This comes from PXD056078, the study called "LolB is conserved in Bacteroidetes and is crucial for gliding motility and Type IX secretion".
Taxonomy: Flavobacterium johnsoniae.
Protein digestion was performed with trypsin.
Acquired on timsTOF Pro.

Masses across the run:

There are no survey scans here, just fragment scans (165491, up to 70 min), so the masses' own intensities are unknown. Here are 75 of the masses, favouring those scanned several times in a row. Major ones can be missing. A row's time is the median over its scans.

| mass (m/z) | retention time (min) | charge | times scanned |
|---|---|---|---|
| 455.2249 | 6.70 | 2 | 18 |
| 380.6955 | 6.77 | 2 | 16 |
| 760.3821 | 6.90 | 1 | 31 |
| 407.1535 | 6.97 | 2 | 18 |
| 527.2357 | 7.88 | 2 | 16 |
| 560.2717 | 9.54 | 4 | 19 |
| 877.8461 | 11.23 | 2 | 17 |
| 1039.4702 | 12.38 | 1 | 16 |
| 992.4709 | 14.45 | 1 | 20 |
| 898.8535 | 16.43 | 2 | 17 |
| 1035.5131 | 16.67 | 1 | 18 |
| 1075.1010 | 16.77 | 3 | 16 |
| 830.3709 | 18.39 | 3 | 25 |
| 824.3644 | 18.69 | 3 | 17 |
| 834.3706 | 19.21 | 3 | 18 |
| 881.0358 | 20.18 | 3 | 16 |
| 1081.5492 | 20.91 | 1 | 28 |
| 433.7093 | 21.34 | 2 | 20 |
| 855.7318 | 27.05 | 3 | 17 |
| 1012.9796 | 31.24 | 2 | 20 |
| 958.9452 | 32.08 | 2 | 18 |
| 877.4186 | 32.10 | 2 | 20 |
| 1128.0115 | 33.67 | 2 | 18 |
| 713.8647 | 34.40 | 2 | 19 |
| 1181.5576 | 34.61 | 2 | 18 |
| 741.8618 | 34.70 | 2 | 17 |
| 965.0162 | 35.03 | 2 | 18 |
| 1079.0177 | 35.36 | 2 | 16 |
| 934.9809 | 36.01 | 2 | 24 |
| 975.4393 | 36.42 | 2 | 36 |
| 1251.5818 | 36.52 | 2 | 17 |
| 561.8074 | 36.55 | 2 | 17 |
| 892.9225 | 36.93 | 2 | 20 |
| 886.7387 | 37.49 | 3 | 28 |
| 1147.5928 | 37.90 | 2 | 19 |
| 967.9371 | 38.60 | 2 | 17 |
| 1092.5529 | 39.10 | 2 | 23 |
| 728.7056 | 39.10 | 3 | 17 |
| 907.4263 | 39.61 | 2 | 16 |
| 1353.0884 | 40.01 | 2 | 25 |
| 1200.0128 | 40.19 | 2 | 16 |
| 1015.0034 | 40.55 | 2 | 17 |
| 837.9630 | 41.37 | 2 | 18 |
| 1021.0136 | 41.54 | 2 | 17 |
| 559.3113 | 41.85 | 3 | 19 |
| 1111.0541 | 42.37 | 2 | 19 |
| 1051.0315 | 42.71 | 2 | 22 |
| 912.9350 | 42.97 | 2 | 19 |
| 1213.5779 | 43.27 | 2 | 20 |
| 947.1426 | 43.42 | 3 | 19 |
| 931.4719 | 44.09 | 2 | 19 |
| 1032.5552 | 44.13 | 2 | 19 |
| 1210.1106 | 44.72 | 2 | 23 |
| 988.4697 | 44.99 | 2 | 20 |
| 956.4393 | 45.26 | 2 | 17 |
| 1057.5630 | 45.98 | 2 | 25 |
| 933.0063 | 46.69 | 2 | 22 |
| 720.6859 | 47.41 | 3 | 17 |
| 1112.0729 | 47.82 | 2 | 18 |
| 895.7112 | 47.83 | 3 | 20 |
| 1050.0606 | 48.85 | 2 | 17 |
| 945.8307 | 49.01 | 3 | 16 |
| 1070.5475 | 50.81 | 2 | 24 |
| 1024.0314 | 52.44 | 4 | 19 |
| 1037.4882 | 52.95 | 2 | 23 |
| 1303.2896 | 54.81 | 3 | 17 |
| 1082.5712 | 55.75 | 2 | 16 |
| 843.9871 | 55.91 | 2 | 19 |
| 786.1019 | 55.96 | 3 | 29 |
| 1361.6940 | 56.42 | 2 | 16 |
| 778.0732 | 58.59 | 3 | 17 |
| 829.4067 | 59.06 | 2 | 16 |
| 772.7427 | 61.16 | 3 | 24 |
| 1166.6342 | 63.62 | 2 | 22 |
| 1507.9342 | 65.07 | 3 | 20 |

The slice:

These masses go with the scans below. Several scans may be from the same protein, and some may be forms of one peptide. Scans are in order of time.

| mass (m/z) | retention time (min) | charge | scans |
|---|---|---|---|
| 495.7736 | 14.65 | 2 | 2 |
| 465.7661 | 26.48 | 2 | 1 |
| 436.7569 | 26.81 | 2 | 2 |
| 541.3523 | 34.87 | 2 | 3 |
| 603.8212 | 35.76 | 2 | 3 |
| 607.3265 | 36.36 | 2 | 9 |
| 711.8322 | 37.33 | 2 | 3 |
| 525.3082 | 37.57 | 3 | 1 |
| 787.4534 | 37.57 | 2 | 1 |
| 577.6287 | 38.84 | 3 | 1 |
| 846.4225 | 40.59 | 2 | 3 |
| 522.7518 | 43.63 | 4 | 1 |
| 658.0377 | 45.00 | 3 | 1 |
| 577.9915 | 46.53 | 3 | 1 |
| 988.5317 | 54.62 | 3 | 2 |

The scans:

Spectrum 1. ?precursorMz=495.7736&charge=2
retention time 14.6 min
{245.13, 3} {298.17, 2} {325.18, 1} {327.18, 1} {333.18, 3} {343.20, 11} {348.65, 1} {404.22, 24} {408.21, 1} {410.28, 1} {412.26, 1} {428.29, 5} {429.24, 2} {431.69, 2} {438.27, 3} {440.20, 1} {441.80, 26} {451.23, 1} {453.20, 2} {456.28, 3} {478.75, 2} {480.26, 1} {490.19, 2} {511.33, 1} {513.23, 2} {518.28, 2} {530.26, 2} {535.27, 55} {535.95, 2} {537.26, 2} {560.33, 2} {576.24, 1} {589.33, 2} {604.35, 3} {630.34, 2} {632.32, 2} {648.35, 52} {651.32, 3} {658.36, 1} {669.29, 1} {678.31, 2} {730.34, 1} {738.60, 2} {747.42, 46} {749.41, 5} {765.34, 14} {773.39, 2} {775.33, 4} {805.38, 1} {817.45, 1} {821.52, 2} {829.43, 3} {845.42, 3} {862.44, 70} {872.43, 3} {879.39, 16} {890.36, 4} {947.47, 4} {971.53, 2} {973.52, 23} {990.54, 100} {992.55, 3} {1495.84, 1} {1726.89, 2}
Call: KDVIMATGR (confidence 0.99)
From: Malate dehydrogenase (Oxaloacetate-decarboxylating) (NADP(+))., Phosphate acetyltransferase (Fjoh_1651, A5FJD9)
Fragment ions:
y3 +TGR: 333.18
y4 +A: 404.22
y5 +M: 535.27
y6 +I: 648.35
y7 +V: 747.42
y8 +D: 862.44
b3 +KDV: 343.20
b4 +I: 456.28
b6 +MA: 658.36
y6-H2O: 630.34
y8-NH3: 845.42
b3-H2O: 325.18
b4-H2O: 438.27
a4: 428.29
parent: 990.54
Likely interfering peptide: LNSC(cam)LEEK, charge 2, m/z 496.74; its peaks: y4 518.28, y5 678.31, y6 765.34, y7 879.39

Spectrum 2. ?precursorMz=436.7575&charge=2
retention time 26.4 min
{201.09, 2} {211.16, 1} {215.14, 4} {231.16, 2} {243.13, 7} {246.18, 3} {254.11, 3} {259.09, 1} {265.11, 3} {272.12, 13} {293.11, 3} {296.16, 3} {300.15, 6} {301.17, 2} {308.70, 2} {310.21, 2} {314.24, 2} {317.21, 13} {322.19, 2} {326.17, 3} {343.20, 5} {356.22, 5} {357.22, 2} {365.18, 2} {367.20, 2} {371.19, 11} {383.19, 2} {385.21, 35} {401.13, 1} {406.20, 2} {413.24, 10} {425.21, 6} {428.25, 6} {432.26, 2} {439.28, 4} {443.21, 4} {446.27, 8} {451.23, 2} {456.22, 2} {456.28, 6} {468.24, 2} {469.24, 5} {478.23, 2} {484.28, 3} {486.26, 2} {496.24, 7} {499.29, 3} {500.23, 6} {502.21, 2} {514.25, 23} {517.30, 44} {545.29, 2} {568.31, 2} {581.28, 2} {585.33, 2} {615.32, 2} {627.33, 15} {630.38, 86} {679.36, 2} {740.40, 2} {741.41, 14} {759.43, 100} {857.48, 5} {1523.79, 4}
Call: IELAEAVK (confidence 0.99)
From: Malate dehydrogenase (Oxaloacetate-decarboxylating) (NADP(+))., Phosphate acetyltransferase (Fjoh_1651, A5FJD9)
Fragment ions:
y2 +VK: 246.18
y4 +EA: 446.27
y5 +A: 517.30
y6 +L: 630.38
y7 +E: 759.43
b2 +IE: 243.13
b3 +L: 356.22
b6 +AEA: 627.33
y5-H2O: 499.29
y7-H2O: 741.41
a2: 215.14
parent-NH3(2+): 428.25
AE internal: 201.09
EAV internal: 300.15
AEAV internal: 371.19
LAEA internal: 385.21
ELAE internal: 443.21

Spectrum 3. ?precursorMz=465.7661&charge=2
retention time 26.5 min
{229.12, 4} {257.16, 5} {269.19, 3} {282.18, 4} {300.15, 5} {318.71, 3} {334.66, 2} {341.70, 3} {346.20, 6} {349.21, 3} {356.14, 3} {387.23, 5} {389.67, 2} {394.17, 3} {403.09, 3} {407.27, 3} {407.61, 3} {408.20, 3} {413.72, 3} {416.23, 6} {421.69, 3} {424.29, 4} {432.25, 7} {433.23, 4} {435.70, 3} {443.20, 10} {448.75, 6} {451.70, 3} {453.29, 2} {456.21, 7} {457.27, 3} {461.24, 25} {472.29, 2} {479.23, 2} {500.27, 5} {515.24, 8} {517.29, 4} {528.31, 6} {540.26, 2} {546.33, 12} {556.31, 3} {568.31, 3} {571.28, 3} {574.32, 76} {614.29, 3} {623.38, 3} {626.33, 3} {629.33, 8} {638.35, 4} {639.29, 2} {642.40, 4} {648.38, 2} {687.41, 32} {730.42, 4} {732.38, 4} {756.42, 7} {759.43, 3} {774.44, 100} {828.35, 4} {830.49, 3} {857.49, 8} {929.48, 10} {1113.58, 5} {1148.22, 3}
Call: GVSLLDAQK (confidence 0.99)
From: Malate dehydrogenase (Oxaloacetate-decarboxylating) (NADP(+))., Phosphate acetyltransferase (Fjoh_1651, A5FJD9)
Fragment ions:
y4: 461.24
y5 +L: 574.32
y6 +L: 687.41
y7 +S: 774.44
y5-H2O: 556.31
y7-H2O: 756.42
b7-H2O: 638.35

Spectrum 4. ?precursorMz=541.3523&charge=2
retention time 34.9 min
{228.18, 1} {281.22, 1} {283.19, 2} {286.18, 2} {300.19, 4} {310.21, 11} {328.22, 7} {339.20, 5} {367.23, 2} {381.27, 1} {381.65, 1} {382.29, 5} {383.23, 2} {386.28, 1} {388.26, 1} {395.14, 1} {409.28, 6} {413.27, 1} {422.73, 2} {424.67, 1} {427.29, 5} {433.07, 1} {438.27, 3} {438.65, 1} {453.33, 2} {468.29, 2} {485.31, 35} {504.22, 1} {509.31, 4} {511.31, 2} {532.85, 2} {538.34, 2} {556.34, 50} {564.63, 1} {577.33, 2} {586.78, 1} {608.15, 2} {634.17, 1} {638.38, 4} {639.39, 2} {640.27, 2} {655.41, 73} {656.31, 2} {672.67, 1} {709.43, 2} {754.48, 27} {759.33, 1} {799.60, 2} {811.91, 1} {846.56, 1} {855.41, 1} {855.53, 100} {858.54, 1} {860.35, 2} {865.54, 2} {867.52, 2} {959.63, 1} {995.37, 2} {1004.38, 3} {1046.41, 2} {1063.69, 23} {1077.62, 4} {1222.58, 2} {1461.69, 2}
Call: LITVVAPAVAK (confidence 0.99)
From: Malate dehydrogenase (Oxaloacetate-decarboxylating) (NADP(+))., Phosphate acetyltransferase (Fjoh_1651, A5FJD9)
Fragment ions:
y4: 388.26
y5 +P: 485.31
y6 +A: 556.34
y7 +V: 655.41
y8 +V: 754.48
y9 +T: 855.53
b3 +LIT: 328.22
b4 +V: 427.29
y3-NH3: 300.19
b3-H2O: 310.21
b4-H2O: 409.28
VAPA internal: 339.20
VVAP internal: 367.23
ITVV internal: 413.27

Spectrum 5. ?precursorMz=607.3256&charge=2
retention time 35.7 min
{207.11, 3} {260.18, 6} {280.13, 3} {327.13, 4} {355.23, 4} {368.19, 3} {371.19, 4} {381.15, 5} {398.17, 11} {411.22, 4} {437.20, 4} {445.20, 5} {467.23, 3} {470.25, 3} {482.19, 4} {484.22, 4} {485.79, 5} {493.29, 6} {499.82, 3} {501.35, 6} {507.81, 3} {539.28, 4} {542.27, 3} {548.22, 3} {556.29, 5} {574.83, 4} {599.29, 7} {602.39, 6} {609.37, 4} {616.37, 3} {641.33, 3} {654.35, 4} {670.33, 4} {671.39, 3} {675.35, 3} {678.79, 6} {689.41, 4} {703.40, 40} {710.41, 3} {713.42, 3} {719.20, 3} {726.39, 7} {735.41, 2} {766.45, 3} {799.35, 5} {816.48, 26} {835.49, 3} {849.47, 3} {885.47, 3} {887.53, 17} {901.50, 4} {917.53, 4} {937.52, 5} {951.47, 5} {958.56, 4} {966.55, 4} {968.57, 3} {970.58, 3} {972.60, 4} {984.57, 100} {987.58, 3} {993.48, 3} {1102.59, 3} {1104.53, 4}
Call: DNPALSDLQLK (confidence 0.99)
From: Malate dehydrogenase (Oxaloacetate-decarboxylating) (NADP(+))., Phosphate acetyltransferase (Fjoh_1651, A5FJD9)
Fragment ions:
y4: 501.35
y5 +D: 616.37
y6 +S: 703.40
y7 +L: 816.48
y8 +A: 887.53
y9 +P: 984.57
b3 +DNP: 327.13
b4 +A: 398.17
y9-H2O: 966.55
LQL internal: 355.23

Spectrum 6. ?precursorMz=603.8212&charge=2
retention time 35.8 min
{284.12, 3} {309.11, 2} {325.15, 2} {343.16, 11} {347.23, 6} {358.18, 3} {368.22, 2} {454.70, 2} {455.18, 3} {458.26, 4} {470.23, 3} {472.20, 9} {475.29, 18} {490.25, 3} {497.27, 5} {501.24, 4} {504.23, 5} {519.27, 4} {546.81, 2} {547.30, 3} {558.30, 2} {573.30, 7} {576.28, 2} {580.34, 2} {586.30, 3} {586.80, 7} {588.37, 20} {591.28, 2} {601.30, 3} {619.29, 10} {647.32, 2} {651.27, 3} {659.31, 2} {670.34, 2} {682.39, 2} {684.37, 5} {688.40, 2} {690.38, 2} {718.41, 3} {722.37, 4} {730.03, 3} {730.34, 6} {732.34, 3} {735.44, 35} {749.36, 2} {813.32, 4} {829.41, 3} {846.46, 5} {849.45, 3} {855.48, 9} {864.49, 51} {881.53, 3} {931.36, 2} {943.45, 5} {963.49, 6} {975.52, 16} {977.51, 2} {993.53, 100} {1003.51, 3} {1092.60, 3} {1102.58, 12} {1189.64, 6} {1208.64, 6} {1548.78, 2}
Call: NVEEFIQTVK (confidence 0.99)
From: Malate dehydrogenase (Oxaloacetate-decarboxylating) (NADP(+))., Phosphate acetyltransferase (Fjoh_1651, A5FJD9)
Fragment ions:
y3 +TVK: 347.23
y4 +Q: 475.29
y5 +I: 588.37
y6 +F: 735.44
y6(2+): 368.22
y7 +E: 864.49
y8 +E: 993.53
y8(2+): 497.27
y9 +V: 1092.60
y9(2+): 546.81
b3 +NVE: 343.16
b4 +E: 472.20
y4-NH3: 458.26
y6-NH3: 718.41
y7-H2O: 846.46
y8-H2O: 975.52
b3-H2O: 325.15
b4-NH3: 455.18
b8-H2O: 943.45

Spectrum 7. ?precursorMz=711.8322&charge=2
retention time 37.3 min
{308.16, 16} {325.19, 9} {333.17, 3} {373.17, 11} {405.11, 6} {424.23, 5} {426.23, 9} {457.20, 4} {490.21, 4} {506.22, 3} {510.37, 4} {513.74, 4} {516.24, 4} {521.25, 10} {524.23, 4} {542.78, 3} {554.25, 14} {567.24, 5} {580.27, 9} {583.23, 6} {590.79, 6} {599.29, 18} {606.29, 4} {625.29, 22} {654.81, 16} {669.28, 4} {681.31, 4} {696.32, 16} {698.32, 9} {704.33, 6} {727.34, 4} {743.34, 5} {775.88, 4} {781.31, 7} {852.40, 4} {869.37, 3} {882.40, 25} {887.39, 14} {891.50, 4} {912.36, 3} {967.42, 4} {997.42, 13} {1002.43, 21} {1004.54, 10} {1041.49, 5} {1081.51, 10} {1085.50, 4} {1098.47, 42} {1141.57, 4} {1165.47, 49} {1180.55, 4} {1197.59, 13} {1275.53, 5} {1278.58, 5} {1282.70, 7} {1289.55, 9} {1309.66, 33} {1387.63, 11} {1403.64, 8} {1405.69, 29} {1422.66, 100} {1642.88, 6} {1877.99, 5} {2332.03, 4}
Call: NPITDWAAYEDK (confidence 0.99)
From: Malate dehydrogenase (Oxaloacetate-decarboxylating) (NADP(+))., Phosphate acetyltransferase (Fjoh_1651, A5FJD9)
Fragment ions:
y4: 554.25
y5 +A: 625.29
y6 +A: 696.32
y7 +W: 882.40
y8 +D: 997.42
y9 +T: 1098.47
y10(2+) +I: 606.29
y11(2+) +P: 654.81
b3 +NPI: 325.19
b4 +T: 426.23
b6 +DW: 727.34
y3-H2O: 373.17
y8-H2O(2+): 490.21
b3-NH3: 308.16
b5-NH3: 524.23
b8-NH3: 852.40
parent: 1422.66

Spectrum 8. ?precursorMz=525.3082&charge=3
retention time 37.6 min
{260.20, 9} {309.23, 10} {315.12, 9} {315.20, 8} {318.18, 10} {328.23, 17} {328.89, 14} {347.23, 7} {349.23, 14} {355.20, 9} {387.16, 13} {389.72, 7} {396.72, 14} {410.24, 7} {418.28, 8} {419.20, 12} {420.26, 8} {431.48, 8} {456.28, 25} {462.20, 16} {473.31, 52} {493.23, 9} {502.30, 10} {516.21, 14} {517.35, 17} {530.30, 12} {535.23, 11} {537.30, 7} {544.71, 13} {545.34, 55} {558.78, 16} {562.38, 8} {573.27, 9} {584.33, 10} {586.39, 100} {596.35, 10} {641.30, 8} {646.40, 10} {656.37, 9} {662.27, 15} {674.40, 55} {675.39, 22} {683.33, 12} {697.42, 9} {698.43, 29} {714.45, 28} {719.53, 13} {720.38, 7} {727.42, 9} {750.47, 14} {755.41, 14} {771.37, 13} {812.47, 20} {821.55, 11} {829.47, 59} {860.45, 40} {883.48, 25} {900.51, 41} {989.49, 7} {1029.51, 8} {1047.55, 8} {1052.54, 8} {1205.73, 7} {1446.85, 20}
Call: KVVFAEADQLNVLK (confidence 0.99)
From: Malate dehydrogenase (Oxaloacetate-decarboxylating) (NADP(+))., Phosphate acetyltransferase (Fjoh_1651, A5FJD9)
Fragment ions:
y2 +LK: 260.20
y4 +NV: 473.31
y5 +L: 586.39
y6 +Q: 714.45
y7 +D: 829.47
y8 +A: 900.51
b5: 545.34
b6 +E: 674.40
b8 +AD: 860.45
y4-NH3: 456.28
y6-NH3: 697.42
y8-NH3: 883.48
b3-H2O: 309.23
b6-H2O: 656.37
b7-H2O: 727.42
VFA internal: 318.18

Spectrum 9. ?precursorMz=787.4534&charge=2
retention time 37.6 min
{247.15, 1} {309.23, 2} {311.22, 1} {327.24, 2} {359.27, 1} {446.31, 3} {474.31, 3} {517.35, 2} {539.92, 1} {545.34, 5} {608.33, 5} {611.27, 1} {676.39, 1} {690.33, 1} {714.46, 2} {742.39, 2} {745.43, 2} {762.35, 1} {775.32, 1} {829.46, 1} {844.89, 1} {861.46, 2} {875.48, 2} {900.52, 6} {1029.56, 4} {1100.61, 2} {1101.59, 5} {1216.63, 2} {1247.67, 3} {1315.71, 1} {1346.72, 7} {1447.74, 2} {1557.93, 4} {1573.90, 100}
The same neutral mass as scan 8, at another charge and at about the same time. The peaks in common include that scan's b5, y6, y7 and y8.
Call: KVVFAEADQLNVLK (confidence 0.99)
From: Malate dehydrogenase (Oxaloacetate-decarboxylating) (NADP(+))., Phosphate acetyltransferase (Fjoh_1651, A5FJD9)
Fragment ions:
y3 +VLK: 359.27
y6 +QLN: 714.46
y7 +D: 829.46
y8 +A: 900.52
y9 +E: 1029.56
y10 +A: 1100.61
y11 +F: 1247.67
y12 +V: 1346.72
b3 +KVV: 327.24
b4 +F: 474.31
b5 +A: 545.34
b7 +EA: 745.43
b10 +DQL: 1101.59
b11(2+) +N: 608.33
b3-H2O: 309.23
a4: 446.31
a5: 517.35
parent: 1573.90

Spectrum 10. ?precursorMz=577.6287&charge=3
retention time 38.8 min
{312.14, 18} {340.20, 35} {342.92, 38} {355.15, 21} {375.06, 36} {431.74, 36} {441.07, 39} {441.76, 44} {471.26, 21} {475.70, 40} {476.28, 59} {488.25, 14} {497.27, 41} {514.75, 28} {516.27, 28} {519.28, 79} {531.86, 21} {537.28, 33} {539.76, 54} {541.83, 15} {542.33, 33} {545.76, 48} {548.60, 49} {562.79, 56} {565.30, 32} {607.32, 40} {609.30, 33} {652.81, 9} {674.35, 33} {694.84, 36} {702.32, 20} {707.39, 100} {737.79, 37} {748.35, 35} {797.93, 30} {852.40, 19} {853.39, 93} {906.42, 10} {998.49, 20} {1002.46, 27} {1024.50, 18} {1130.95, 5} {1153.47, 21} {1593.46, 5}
Call: AHGASLVATANMMLTSR (confidence 0.90)
From: Malate dehydrogenase (Oxaloacetate-decarboxylating) (NADP(+))., Phosphate acetyltransferase (Fjoh_1651, A5FJD9)
Fragment ions:
y4: 476.28
y5 +M: 607.32
y7 +NM: 852.40
y9 +TA: 1024.50
b6: 537.28
b8 +VA: 707.39
b11(2+) +TAN: 497.27
y8-NH3: 906.42
y10-NH3(2+): 539.76
b11-H2O(2+): 488.25

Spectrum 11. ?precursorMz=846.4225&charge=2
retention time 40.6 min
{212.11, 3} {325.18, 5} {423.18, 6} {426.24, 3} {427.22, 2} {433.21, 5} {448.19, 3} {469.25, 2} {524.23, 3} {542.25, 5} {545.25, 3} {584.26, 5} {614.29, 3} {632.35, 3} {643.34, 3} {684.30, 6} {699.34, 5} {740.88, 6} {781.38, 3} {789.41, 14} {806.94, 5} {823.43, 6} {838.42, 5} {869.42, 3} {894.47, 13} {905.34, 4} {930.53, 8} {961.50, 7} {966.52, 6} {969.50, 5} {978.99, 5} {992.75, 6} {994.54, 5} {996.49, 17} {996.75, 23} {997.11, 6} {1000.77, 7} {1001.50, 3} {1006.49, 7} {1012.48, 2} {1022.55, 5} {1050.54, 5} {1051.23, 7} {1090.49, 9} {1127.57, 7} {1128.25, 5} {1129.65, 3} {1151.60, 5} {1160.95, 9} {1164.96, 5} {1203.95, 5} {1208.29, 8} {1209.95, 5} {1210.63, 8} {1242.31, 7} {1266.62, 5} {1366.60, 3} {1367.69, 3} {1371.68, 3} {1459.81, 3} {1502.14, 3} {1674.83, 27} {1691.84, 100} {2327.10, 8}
Compared with scan 7, this peptide measures about 269.18 Da heavier. The peaks in common include that scan's b3 and b4. Moved by the same mass, divided by the ion's charge: that scan's y4 to 823.43 (y6 here), y5 to 894.47 (y7 here), y7 to 1151.60 (y9 here), y8 to 1266.62 (y10 here), y10(2+) to 740.88 (y12(2+) here).
Call: NPITDWAAYEDKLR (confidence 0.90)
From: Malate dehydrogenase (Oxaloacetate-decarboxylating) (NADP(+))., Phosphate acetyltransferase (Fjoh_1651, A5FJD9)
Fragment ions:
y6: 823.43
y7 +A: 894.47
y9 +WA: 1151.60
y10 +D: 1266.62
y11 +T: 1367.69
y12(2+) +I: 740.88
y13(2+) +P: 789.41
b2 +NP: 212.11
b3 +I: 325.18
b4 +T: 426.24
b8: 869.42
y5-NH3: 643.34
parent: 1691.84

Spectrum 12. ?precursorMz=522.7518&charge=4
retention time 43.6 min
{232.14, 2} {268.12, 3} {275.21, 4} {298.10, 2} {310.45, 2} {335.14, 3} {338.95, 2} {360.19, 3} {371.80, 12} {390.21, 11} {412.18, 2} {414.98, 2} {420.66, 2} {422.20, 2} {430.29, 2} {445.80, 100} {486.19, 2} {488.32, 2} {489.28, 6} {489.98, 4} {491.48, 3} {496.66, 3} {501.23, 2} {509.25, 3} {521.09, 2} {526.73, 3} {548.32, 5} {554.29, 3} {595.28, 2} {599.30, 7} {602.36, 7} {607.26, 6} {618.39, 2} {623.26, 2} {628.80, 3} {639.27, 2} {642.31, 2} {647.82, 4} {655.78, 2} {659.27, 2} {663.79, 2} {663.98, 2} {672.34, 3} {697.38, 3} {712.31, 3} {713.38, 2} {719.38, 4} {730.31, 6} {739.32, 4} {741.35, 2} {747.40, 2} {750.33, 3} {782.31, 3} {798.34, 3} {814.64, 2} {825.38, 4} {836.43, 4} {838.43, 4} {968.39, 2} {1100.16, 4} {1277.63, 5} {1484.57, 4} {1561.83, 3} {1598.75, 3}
Call: unidentified

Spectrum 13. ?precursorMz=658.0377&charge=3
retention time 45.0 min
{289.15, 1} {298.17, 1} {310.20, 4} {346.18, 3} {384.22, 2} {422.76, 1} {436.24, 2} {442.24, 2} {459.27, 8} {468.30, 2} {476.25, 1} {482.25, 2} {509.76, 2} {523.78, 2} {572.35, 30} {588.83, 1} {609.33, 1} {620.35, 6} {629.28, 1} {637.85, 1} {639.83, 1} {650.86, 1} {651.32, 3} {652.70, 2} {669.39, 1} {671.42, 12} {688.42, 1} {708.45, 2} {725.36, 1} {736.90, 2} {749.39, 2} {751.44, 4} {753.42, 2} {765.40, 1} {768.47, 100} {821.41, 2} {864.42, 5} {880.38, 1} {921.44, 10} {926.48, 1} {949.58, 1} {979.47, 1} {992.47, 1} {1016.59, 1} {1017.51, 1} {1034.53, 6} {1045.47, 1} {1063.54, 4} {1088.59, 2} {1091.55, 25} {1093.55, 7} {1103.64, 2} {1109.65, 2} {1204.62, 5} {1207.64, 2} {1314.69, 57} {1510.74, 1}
Call: AAQIVHEDGIGIPVLLGNR (confidence 0.99)
From: Malate dehydrogenase (Oxaloacetate-decarboxylating) (NADP(+))., Phosphate acetyltransferase (Fjoh_1651, A5FJD9)
Fragment ions:
y3 +GNR: 346.18
y4 +L: 459.27
y5 +L: 572.35
y6 +V: 671.42
y7 +P: 768.47
b4: 384.22
b6 +VH: 620.35
b7 +E: 749.39
b8 +D: 864.42
b9 +G: 921.44
b10 +I: 1034.53
b11 +G: 1091.55
b12 +I: 1204.62
y4-NH3: 442.24
y7-NH3: 751.44
y14-NH3(2+): 736.90
b10-NH3: 1017.51

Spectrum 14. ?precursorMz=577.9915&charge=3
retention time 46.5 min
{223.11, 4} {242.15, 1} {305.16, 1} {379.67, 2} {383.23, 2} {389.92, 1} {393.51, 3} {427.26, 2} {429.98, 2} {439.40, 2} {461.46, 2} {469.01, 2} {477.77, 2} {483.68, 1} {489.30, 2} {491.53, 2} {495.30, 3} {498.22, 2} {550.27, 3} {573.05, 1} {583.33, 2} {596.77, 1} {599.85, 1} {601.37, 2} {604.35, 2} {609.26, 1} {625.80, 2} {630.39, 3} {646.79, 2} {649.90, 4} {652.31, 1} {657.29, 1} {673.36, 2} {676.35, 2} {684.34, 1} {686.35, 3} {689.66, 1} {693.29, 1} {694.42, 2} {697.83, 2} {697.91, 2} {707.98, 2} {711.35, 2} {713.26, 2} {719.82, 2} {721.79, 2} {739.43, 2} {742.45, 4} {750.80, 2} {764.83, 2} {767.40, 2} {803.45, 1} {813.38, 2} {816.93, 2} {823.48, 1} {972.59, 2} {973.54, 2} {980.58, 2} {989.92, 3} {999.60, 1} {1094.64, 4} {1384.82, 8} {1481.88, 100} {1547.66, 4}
Call: SYPSVVKPMLQLIEK (confidence 0.70)
From: Malate dehydrogenase (Oxaloacetate-decarboxylating) (NADP(+))., Phosphate acetyltransferase (Fjoh_1651, A5FJD9), if the peptide is right
Fragment ions:
y5: 630.39
y10(2+): 599.85
y12 +SV: 1384.82
y13 +P: 1481.88
y8-NH3(2+): 477.77
a2: 223.11
PSVV internal: 383.23
PMLQL internal: 583.33

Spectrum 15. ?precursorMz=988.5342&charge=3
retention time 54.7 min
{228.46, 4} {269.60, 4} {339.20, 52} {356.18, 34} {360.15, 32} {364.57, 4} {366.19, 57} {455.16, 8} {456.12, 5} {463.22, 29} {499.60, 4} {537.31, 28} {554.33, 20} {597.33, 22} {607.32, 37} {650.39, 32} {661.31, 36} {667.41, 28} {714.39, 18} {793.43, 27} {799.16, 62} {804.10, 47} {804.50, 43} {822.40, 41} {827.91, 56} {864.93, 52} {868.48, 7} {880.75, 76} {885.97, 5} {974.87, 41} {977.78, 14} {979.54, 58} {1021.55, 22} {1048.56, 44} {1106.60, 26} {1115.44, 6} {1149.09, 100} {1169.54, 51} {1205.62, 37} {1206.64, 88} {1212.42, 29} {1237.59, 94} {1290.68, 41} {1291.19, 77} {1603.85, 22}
Call: GNLVAVISNGTAVLGLGDIGPEAGKPVMEGK (confidence 0.60)
From: Malate dehydrogenase (Oxaloacetate-decarboxylating) (NADP(+))., Phosphate acetyltransferase (Fjoh_1651, A5FJD9), if the peptide is right
Fragment ions:
y22(2+): 1048.56
y24(2+) +SN: 1149.09
y25(2+) +I: 1205.62
y27(2+) +AV: 1290.68
b6: 554.33
b7 +I: 667.41
b9 +SN: 868.48
b6-NH3: 537.31
b7-NH3: 650.39
SNGT internal: 360.15

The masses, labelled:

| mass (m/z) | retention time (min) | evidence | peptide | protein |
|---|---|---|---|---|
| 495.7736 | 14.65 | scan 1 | KDVIMATGR | Malate dehydrogenase (Oxaloacetate-decarboxylating) (NADP(+))., Phosphate acetyltransferase (A5FJD9) |
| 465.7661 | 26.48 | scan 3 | GVSLLDAQK | Malate dehydrogenase (Oxaloacetate-decarboxylating) (NADP(+))., Phosphate acetyltransferase (A5FJD9) |
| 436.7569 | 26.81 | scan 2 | IELAEAVK | Malate dehydrogenase (Oxaloacetate-decarboxylating) (NADP(+))., Phosphate acetyltransferase (A5FJD9) |
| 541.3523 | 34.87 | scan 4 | LITVVAPAVAK | Malate dehydrogenase (Oxaloacetate-decarboxylating) (NADP(+))., Phosphate acetyltransferase (A5FJD9) |
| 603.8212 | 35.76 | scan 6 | NVEEFIQTVK | Malate dehydrogenase (Oxaloacetate-decarboxylating) (NADP(+))., Phosphate acetyltransferase (A5FJD9) |
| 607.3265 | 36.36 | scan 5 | DNPALSDLQLK | Malate dehydrogenase (Oxaloacetate-decarboxylating) (NADP(+))., Phosphate acetyltransferase (A5FJD9) |
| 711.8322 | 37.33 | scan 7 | NPITDWAAYEDK | Malate dehydrogenase (Oxaloacetate-decarboxylating) (NADP(+))., Phosphate acetyltransferase (A5FJD9) |
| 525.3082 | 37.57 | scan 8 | KVVFAEADQLNVLK | Malate dehydrogenase (Oxaloacetate-decarboxylating) (NADP(+))., Phosphate acetyltransferase (A5FJD9) |
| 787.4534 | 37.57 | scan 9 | KVVFAEADQLNVLK | Malate dehydrogenase (Oxaloacetate-decarboxylating) (NADP(+))., Phosphate acetyltransferase (A5FJD9) |
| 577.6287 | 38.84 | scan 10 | AHGASLVATANMMLTSR | Malate dehydrogenase (Oxaloacetate-decarboxylating) (NADP(+))., Phosphate acetyltransferase (A5FJD9) |
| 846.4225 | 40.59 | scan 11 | NPITDWAAYEDKLR | Malate dehydrogenase (Oxaloacetate-decarboxylating) (NADP(+))., Phosphate acetyltransferase (A5FJD9) |
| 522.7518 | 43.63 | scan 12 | no label | - |
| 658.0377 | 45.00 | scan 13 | AAQIVHEDGIGIPVLLGNR | Malate dehydrogenase (Oxaloacetate-decarboxylating) (NADP(+))., Phosphate acetyltransferase (A5FJD9) |
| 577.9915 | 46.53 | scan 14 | SYPSVVKPMLQLIEK (uncertain) | Malate dehydrogenase (Oxaloacetate-decarboxylating) (NADP(+))., Phosphate acetyltransferase (A5FJD9), if the peptide is right |
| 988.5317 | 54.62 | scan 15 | GNLVAVISNGTAVLGLGDIGPEAGKPVMEGK (uncertain) | Malate dehydrogenase (Oxaloacetate-decarboxylating) (NADP(+))., Phosphate acetyltransferase (A5FJD9), if the peptide is right |

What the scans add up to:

- Scans 1, 2, 3, 4, 5, 6, 7, 8, 9, 10, 11 and 13: 11 peptides of Malate dehydrogenase (Oxaloacetate-decarboxylating) (NADP(+))., Phosphate acetyltransferase (Fjoh_1651, A5FJD9). These scans cover residues 116-125, 229-239, 247-254, 302-310, 387-397, 407-420, 443-475, 520-528 and 571-587 of its 763 residues. Scans 14 and 15 may belong here too.